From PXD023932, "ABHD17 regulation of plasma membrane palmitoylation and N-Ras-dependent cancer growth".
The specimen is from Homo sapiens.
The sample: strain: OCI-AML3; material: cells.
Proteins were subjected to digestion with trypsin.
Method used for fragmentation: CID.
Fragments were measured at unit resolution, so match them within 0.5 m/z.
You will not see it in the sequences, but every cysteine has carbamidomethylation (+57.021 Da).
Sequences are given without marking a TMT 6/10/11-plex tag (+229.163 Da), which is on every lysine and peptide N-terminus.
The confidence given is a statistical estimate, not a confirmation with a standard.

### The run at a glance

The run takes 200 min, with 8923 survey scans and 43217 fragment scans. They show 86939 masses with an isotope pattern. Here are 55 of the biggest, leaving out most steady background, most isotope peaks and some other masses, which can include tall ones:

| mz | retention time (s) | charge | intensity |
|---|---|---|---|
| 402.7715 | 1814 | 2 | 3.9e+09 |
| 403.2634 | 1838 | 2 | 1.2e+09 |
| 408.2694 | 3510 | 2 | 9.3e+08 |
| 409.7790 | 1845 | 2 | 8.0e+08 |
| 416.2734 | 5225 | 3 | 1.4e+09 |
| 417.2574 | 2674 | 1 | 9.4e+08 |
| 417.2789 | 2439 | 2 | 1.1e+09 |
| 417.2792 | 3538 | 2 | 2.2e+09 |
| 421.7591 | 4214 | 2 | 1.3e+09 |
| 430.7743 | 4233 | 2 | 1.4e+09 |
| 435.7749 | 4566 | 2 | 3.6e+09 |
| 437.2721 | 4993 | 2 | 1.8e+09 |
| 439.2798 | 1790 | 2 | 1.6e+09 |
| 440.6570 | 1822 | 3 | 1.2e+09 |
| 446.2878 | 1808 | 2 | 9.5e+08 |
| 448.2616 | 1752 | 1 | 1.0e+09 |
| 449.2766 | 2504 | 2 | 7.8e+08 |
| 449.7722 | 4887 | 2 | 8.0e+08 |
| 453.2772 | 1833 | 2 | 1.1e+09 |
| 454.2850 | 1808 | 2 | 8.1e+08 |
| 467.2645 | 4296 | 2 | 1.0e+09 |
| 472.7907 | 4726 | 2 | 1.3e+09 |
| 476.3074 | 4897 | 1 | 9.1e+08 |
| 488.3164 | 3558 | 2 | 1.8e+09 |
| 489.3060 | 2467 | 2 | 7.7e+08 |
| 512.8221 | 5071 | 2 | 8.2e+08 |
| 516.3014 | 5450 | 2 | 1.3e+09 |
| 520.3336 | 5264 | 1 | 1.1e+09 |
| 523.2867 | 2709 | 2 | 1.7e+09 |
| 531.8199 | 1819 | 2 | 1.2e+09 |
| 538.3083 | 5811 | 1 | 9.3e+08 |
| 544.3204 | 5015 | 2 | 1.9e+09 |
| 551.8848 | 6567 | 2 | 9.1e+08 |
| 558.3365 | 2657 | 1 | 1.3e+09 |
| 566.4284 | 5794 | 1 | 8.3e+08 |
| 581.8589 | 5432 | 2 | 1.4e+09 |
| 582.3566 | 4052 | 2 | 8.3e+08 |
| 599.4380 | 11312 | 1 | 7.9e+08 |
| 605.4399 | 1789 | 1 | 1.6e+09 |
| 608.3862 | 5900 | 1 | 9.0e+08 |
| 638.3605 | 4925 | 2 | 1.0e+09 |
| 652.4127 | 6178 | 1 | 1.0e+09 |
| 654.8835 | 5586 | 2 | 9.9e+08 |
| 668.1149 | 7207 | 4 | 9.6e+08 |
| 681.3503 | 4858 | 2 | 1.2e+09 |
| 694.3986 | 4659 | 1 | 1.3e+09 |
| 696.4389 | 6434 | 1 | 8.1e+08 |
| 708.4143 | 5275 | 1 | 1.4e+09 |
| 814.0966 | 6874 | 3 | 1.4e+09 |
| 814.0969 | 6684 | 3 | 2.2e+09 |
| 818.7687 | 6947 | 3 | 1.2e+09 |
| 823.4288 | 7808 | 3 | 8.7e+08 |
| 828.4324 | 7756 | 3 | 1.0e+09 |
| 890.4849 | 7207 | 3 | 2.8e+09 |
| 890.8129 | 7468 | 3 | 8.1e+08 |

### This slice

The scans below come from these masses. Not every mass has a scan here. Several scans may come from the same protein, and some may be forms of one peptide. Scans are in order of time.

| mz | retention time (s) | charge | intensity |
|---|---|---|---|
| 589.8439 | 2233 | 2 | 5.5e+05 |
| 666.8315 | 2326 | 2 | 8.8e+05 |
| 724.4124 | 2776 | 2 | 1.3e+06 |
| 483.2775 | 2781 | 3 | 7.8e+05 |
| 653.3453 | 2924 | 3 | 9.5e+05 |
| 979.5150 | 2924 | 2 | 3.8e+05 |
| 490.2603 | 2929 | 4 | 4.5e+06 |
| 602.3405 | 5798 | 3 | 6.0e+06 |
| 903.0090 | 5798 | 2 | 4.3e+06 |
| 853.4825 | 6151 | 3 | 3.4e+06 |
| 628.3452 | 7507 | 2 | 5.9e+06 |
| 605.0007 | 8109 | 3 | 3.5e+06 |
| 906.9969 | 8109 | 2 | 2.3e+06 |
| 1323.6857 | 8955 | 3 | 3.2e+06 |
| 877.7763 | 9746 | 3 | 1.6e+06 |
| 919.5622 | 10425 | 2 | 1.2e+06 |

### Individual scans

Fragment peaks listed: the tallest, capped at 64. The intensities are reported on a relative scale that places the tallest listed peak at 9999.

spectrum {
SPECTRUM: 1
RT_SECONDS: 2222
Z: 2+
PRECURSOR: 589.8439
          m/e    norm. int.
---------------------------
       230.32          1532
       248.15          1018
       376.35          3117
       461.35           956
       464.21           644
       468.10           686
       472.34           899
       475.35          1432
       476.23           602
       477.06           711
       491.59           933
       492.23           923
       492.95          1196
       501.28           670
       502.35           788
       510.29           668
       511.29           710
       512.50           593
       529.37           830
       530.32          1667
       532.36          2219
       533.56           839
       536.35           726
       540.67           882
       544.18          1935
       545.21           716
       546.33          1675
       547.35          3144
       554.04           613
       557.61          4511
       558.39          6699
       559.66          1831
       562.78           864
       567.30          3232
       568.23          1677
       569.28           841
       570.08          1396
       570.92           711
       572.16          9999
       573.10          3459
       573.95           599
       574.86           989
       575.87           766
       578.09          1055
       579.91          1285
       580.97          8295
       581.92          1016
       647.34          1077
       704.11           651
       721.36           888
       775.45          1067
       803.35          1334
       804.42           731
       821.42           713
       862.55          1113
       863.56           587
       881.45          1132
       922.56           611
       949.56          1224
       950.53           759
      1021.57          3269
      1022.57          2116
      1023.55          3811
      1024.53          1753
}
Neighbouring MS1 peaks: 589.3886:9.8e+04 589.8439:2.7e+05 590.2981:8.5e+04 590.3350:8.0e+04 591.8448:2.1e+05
Fragment assignments: 376.35 is y1, 461.35 is b3, 475.35 is y2, 476.23 is y2 isotope, 532.36 is y3, 533.56 is y3 isotope, 580.97 is precursor-H2O++, 647.34 is b5, 775.45 is y6, 803.35 is b7, 804.42 is b7 isotope, 862.55 is y7, 863.56 is y7 isotope
First choice: SSGGEGVK
Probability correct: 0.99
Could also be: none close
Protein: Isoform 2 of HLA class I histocompatibility antigen, A alpha chain (HLA-A, P04439-2)

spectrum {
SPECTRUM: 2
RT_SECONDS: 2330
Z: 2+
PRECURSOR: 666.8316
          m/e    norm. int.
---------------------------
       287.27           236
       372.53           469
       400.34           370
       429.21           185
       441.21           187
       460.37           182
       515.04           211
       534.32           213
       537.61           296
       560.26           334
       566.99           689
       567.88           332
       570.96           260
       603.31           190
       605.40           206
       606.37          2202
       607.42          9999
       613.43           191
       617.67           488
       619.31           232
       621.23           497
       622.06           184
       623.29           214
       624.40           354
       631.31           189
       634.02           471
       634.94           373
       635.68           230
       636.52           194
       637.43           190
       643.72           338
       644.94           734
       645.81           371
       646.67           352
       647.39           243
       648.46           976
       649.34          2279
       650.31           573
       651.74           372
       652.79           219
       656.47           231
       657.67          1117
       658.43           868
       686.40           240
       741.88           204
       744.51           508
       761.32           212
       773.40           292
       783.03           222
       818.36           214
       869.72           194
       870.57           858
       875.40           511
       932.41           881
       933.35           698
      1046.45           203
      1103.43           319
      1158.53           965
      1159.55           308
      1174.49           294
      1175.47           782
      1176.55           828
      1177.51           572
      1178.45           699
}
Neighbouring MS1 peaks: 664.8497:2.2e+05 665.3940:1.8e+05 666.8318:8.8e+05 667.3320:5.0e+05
Fragment assignments: 400.34 is b2, 560.26 is b3, 619.31 is a4, 647.39 is b4, 657.67 is precursor-H2O++, 761.32 is b6, 773.40 is y9, 818.36 is b7, 875.40 is b8, 932.41 is b9, 1046.45 is y11, 1158.53 is b11, 1159.55 is b11 isotope
First choice: GICSGGGGGPER
Probability correct: 0.99
Could also be: none close
Protein: Tumor necrosis factor receptor superfamily member 10D (TNFRSF10D, Q9UBN6)

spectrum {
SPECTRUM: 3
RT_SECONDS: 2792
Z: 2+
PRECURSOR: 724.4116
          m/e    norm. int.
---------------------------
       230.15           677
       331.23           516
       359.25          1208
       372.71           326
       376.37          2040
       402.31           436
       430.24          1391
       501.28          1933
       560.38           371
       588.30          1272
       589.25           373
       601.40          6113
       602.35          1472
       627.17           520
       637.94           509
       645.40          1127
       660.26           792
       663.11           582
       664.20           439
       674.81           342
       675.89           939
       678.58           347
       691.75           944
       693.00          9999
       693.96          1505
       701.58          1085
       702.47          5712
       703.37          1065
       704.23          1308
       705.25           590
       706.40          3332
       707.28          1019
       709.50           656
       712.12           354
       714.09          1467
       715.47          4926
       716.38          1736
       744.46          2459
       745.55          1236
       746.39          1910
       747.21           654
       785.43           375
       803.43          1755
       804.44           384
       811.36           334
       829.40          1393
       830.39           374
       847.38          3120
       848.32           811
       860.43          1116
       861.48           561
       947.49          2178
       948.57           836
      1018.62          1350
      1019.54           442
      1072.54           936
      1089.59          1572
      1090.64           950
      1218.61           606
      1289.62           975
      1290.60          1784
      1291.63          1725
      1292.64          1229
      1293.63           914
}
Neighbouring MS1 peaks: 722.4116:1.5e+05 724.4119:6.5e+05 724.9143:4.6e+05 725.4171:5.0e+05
Fragment assignments: 331.23 is a1, 359.25 is b1, 376.37 is y1, 430.24 is b2, 501.28 is b3, 560.38 is a4, 588.30 is b4, 589.25 is b4 isotope, 601.40 is y3, 602.35 is y3 isotope, 627.17 is b5-H2O, 645.40 is b5, 702.47 is y4, 703.37 is y4 isotope, 715.47 is precursor-H2O++, 746.39 is b6, 747.21 is b6 isotope, 785.43 is y5-H2O, 803.43 is y5, 804.44 is y5 isotope, 829.40 is b7-H2O, 830.39 is b7-H2O isotope, 847.38 is b7, 848.32 is b7 isotope, 860.43 is y6, 861.48 is y6 isotope, 947.49 is y7, 948.57 is y7 isotope, 1018.62 is y8, 1019.54 is y8 isotope, 1072.54 is b9, 1089.59 is y9, 1090.64 is y9 isotope
First choice: EAASGTTPQK
Probability correct: 0.99
Could also be: none close
Protein: Treacle protein (TCOF1, Q13428)

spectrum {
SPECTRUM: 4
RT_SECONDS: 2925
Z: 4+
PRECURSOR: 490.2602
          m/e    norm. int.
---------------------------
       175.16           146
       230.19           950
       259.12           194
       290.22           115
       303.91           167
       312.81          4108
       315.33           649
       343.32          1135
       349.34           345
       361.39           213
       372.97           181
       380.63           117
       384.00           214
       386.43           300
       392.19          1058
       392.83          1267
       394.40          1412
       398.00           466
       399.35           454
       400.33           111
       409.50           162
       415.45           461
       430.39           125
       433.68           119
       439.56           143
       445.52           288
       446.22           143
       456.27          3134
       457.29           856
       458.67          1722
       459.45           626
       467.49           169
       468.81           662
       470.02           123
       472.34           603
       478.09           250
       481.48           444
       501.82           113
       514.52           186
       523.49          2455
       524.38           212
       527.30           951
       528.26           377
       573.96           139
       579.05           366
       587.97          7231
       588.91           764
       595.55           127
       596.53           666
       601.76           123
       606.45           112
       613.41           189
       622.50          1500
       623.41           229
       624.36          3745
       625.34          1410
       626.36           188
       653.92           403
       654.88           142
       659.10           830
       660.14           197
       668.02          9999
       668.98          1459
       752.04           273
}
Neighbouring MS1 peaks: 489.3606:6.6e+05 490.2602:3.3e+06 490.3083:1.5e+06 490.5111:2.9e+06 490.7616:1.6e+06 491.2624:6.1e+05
Fragment assignments: 312.81 is y6++, 392.83 is y7++, 394.40 is b3++, 399.35 is y3, 400.33 is y3 isotope, 456.27 is y4, 458.67 is b4++, 523.49 is b5++, 527.30 is y5, 528.26 is y5 isotope, 587.97 is b6++, 624.36 is y6, 625.34 is y6 isotope, 659.10 is b7-H2O++, 668.02 is b7++, 752.04 is b9++
First choice: SLKEEECPAGSHR
Probability correct: 0.99
Could also be: none close
Protein: Tumor necrosis factor receptor superfamily member 10D (TNFRSF10D, Q9UBN6)

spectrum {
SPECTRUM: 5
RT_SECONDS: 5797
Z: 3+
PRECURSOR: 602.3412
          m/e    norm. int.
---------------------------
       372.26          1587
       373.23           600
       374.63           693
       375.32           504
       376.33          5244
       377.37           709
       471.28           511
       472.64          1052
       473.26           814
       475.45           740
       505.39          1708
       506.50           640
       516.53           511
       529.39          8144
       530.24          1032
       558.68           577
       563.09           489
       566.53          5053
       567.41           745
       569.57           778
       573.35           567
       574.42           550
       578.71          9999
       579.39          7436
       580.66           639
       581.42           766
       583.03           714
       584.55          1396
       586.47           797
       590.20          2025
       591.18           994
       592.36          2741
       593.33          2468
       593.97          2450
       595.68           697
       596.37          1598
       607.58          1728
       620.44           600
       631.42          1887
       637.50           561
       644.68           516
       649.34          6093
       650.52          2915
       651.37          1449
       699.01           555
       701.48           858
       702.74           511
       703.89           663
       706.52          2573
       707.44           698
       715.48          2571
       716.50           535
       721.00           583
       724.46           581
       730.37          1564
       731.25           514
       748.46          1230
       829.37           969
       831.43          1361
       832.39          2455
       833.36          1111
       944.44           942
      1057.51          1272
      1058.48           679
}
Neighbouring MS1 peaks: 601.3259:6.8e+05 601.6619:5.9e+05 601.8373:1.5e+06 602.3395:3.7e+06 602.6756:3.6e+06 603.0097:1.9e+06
Fragment assignments: 376.33 is y1, 377.37 is y1 isotope, 472.64 is b6++, 505.39 is y2, 506.50 is y2 isotope, 529.39 is b7++, 573.35 is b3, 578.71 is b8++, 592.36 is y3, 596.37 is precursor-H2O+++, 607.58 is b9++, 631.42 is y4-H2O, 649.34 is y4, 650.52 is y4 isotope, 701.48 is b4, 706.52 is b11-H2O++, 730.37 is y5-H2O, 731.25 is y5-H2O isotope, 748.46 is y5, 944.44 is b6, 1057.51 is b7, 1058.48 is b7 isotope
First choice: ETIQDQLVGSEK
Probability correct: 0.99
Could also be: none close
Protein: Tumor necrosis factor receptor superfamily member 10D (TNFRSF10D, Q9UBN6)

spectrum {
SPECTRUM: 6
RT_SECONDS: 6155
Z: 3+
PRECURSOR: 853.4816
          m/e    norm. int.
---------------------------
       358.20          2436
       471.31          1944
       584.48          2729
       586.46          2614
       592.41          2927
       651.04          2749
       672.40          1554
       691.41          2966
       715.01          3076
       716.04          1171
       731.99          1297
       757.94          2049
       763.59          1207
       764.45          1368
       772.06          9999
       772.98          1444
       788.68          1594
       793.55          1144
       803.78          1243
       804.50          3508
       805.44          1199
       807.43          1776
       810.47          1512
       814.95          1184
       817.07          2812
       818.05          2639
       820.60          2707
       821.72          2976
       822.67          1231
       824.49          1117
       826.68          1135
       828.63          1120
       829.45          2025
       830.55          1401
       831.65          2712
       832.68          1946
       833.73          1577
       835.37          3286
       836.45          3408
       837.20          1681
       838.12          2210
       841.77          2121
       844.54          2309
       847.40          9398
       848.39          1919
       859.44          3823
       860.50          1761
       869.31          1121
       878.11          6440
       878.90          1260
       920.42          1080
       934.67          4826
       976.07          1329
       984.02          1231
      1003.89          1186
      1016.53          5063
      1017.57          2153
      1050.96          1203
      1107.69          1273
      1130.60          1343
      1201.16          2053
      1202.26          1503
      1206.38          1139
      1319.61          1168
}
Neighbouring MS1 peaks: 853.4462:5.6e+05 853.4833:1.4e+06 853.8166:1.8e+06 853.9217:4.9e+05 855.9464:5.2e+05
Fragment assignments: 358.20 is y1-H2O, 586.46 is b6++, 592.41 is y3, 651.04 is b7++, 691.41 is y4, 715.01 is b8++, 772.06 is b9++, 804.50 is y5, 805.44 is y5 isotope, 820.60 is b10++, 847.40 is precursor-H2O+++, 878.11 is b11++, 934.67 is b12++, 984.02 is b13++, 1016.53 is y7, 1017.57 is y7 isotope, 1050.96 is y14++, 1107.69 is y15++, 1130.60 is y8
First choice: DINKLEEQNPDIVSEK
Probability correct: 0.99
Could also be: none close
Protein: Tyrosine-protein kinase JAK1 (JAK1, P23458)

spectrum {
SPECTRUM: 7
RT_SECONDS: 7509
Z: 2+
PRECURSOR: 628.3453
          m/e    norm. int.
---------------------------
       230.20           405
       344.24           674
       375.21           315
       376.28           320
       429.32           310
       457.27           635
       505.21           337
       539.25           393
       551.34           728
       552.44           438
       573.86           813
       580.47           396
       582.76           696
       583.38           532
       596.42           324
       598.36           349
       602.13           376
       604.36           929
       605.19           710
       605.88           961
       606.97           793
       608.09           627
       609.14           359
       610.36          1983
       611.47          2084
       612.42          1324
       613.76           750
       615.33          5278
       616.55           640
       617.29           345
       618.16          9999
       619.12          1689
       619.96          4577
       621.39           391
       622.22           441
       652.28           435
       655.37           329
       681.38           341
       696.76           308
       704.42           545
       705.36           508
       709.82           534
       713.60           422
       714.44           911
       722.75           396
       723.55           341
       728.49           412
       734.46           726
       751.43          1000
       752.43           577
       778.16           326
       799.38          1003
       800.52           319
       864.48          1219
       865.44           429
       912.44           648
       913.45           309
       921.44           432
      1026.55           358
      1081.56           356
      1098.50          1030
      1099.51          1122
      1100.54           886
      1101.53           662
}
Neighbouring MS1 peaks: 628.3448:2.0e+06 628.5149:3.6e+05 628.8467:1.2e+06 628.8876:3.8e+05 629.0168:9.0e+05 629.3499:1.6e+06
Fragment assignments: 344.24 is b1, 375.21 is y3-NH3, 429.32 is a2, 457.27 is b2, 505.21 is y4, 604.36 is b3, 652.28 is y5, 734.46 is b4-NH3, 751.43 is b4, 752.43 is b4 isotope, 799.38 is y6, 800.52 is y6 isotope, 864.48 is b5, 865.44 is b5 isotope, 912.44 is y7, 913.45 is y7 isotope, 921.44 is b6, 1081.56 is b7
First choice: NLFFLGCR
Probability correct: 0.99
Could also be: none close
Protein: Transmembrane protein 121B (TMEM121B, Q9BXQ6)

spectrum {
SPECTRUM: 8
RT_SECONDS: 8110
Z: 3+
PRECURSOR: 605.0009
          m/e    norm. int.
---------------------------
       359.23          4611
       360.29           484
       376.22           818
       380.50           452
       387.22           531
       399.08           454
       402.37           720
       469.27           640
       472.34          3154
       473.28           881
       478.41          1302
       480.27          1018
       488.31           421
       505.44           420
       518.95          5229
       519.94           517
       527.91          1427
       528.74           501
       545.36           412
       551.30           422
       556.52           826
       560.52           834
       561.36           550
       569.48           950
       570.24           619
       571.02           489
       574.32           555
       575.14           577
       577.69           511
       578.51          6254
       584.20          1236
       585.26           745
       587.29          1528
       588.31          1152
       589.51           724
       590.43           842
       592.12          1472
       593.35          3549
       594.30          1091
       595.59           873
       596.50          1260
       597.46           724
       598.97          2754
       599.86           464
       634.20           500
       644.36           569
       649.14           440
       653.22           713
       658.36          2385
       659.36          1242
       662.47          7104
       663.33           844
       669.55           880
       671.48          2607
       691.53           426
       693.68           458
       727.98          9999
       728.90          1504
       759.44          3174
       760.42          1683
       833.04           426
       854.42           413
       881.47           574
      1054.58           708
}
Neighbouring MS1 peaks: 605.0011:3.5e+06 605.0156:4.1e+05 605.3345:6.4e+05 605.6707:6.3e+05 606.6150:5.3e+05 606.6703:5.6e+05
Fragment assignments: 359.23 is y3, 360.29 is y3 isotope, 472.34 is y4, 473.28 is y4 isotope, 478.41 is b7++, 480.27 is y8++, 518.95 is b8-H2O++, 527.91 is b8++, 569.48 is b9-H2O++, 578.51 is b9++, 590.43 is y10++, 598.97 is precursor-H2O+++, 658.36 is y5, 659.36 is y5 isotope, 662.47 is b10-H2O++, 671.48 is b10++, 691.53 is b5, 727.98 is b11++, 759.44 is y6, 760.42 is y6 isotope, 854.42 is b6, 1054.58 is b8
First choice: AGYLGYTVTWLPSR
Probability correct: 0.99
Could also be: none close
Protein: Integrin alpha-L (ITGAL, P20701)

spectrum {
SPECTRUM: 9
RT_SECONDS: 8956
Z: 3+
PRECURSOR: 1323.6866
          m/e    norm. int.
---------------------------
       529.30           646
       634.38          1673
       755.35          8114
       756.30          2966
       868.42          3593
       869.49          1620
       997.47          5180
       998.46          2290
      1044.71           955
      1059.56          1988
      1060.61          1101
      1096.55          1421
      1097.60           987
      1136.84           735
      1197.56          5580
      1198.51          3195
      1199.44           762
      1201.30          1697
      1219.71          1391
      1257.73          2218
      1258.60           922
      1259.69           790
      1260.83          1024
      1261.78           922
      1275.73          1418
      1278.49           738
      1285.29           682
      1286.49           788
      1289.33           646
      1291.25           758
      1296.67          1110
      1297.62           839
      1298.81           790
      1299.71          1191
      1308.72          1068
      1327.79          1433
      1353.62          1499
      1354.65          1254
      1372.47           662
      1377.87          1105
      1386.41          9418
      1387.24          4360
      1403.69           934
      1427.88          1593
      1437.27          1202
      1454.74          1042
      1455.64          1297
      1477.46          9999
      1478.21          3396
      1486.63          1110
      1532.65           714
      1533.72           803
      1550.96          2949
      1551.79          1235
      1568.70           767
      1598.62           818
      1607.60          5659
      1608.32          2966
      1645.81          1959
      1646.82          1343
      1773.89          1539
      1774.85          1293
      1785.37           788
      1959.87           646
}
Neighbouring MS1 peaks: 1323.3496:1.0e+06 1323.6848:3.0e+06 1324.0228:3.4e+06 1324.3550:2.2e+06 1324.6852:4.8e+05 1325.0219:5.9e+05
Fragment assignments: 529.30 is y4, 634.38 is b3, 755.35 is y6, 756.30 is y6 isotope, 868.42 is y7, 869.49 is y7 isotope, 997.47 is y8, 998.46 is y8 isotope, 1044.71 is b16++, 1059.56 is b7, 1060.61 is b7 isotope, 1096.55 is y9, 1097.60 is y9 isotope, 1136.84 is b18++, 1197.56 is y10, 1198.51 is y10 isotope, 1201.30 is b19++, 1257.73 is b20++ or b9-H2O, 1275.73 is b9, 1296.67 is y11, 1297.62 is y11 isotope, 1327.79 is b22-H2O++, 1353.62 is y12, 1354.65 is y12 isotope, 1386.41 is b23++, 1403.69 is b10, 1427.88 is b24-H2O++, 1454.74 is y13, 1455.64 is y26++, 1477.46 is b25-H2O++, 1486.63 is b25++, 1532.65 is b11, 1533.72 is b11 isotope, 1550.96 is b26++, 1568.70 is y28++, 1607.60 is b27++, 1645.81 is b12, 1646.82 is b12 isotope, 1773.89 is b13, 1774.85 is b13 isotope, 1785.37 is b30++
First choice: YLQPTQVSEQEIQGQELAELTGVTVELPEEPQR with an M+1 precursor
Probability correct: 0.85
Could also be: YLQPTQVSEQEIQ[Deamidated]GQELAELTGVTVELPEEPQR (0.05); YLQPTQVSEQEIQGQ[Deamidated]ELAELTGVTVELPEEPQR (0.05)
Either deamidation, or the instrument picked a heavier isotope.
Protein: Tumor necrosis factor receptor superfamily member 10D (TNFRSF10D, Q9UBN6)

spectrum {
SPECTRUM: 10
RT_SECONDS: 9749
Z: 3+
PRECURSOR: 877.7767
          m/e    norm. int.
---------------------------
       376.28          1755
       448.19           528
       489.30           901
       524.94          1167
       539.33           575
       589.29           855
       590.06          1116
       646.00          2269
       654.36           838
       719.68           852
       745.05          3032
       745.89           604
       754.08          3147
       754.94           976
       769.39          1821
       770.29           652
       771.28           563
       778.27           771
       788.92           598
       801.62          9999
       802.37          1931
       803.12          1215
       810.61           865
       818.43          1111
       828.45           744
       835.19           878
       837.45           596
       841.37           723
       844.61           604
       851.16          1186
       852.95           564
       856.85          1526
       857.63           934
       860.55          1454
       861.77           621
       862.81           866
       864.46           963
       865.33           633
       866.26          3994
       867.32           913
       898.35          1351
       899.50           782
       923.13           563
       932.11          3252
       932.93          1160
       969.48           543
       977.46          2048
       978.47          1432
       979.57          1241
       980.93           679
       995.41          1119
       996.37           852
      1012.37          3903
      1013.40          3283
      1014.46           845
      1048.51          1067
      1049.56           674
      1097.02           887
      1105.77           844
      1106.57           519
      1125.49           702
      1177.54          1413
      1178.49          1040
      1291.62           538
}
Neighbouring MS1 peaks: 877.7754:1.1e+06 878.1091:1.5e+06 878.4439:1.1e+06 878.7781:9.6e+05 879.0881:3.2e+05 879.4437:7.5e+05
Fragment assignments: 376.28 is y1, 539.33 is y2, 589.29 is b9++, 646.00 is b10++, 654.36 is y3, 745.05 is b12-H2O++, 754.08 is b12++, 769.39 is y4, 770.29 is y4 isotope, 801.62 is b13-H2O++, 810.61 is b13++, 864.46 is b6, 865.33 is b6 isotope, 898.35 is y5, 899.50 is y5 isotope, 923.13 is b15-H2O++, 932.11 is b15++, 977.46 is b7, 978.47 is b7 isotope, 995.41 is y6-NH3, 996.37 is y6-NH3 isotope, 1012.37 is y6, 1048.51 is b8, 1049.56 is b8 isotope, 1125.49 is y7, 1177.54 is b9, 1178.49 is b9 isotope
First choice: TAFDEAIAELDTLNEDS[Formyl]YK
Probability correct: 0.90
Could also be: none close
Protein: 14-3-3 protein theta (YWHAQ, P27348)

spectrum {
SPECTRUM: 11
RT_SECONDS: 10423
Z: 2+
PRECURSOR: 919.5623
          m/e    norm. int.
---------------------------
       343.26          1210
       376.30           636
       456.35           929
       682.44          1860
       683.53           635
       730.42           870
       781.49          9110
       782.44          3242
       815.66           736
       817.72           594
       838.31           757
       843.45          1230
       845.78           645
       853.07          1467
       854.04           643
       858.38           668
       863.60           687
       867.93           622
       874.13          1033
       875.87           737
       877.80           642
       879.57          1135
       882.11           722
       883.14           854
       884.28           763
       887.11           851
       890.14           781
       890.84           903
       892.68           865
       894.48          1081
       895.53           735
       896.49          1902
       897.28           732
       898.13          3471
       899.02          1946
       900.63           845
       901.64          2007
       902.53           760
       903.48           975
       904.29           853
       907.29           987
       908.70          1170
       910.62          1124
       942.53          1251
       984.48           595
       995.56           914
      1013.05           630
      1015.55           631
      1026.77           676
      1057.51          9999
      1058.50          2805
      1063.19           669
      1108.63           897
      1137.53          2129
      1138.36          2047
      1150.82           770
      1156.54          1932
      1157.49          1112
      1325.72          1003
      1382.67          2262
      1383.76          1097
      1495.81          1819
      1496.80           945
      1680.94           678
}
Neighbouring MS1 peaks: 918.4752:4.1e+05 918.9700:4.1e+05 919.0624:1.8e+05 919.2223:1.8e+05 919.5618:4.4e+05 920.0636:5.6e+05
Fragment assignments: 343.26 is b1, 456.35 is b2, 682.44 is y6, 683.53 is y6 isotope, 730.42 is b5, 781.49 is y7, 782.44 is y7 isotope, 843.45 is b6, 879.57 is y8-NH3, 896.49 is y8, 910.62 is precursor-H2O++, 942.53 is b7, 995.56 is y9, 1057.51 is b8, 1058.50 is b8 isotope, 1108.63 is y10, 1156.54 is b9, 1157.49 is b9 isotope, 1325.72 is y12, 1382.67 is y13, 1383.76 is y13 isotope, 1495.81 is y14, 1496.80 is y14 isotope
First choice: LLGGCLVDVPLLALR
Probability correct: 0.99
Could also be: none close
Protein: Transmembrane protein 121B (TMEM121B, Q9BXQ6)

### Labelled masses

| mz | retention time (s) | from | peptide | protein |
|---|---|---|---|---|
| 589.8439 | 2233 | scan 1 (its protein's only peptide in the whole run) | SSGGEGVK | HLA-A (rests on one peptide) |
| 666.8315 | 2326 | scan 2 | GICSGGGGGPER | TNFRSF10D |
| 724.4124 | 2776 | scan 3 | EAASGTTPQK | TCOF1 |
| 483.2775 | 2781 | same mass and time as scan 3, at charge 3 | EAASGTTPQK | TCOF1 |
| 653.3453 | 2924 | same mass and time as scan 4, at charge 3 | SLKEEECPAGSHR | TNFRSF10D |
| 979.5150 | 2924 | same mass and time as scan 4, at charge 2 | SLKEEECPAGSHR | TNFRSF10D |
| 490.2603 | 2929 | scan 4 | SLKEEECPAGSHR | TNFRSF10D |
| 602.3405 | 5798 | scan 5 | ETIQDQLVGSEK | TNFRSF10D |
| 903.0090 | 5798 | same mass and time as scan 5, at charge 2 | ETIQDQLVGSEK | TNFRSF10D |
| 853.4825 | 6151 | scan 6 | DINKLEEQNPDIVSEK | JAK1 |
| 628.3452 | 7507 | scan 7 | NLFFLGCR | TMEM121B |
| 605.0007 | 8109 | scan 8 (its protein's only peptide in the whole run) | AGYLGYTVTWLPSR | ITGAL (rests on one peptide) |
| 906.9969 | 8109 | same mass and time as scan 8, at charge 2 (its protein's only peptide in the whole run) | AGYLGYTVTWLPSR | ITGAL (rests on one peptide) |
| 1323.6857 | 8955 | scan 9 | YLQPTQVSEQEIQGQELAELTGVTVELPEEPQR with an M+1 precursor | TNFRSF10D |
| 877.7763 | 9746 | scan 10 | TAFDEAIAELDTLNEDS[Formyl]YK | YWHAQ |
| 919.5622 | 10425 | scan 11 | LLGGCLVDVPLLALR | TMEM121B |

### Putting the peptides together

- Scans 2, 4, 5 and 9: 4 peptides of Tumor necrosis factor receptor superfamily member 10D (TNFRSF10D, Q9UBN6). These scans cover residues 77-89, 242-253, 284-316 and 360-371 of its 386 residues.
- Scans 7 and 11: 2 peptides of Transmembrane protein 121B (TMEM121B, Q9BXQ6). These scans cover residues 471-485 and 503-510 of its 578 residues.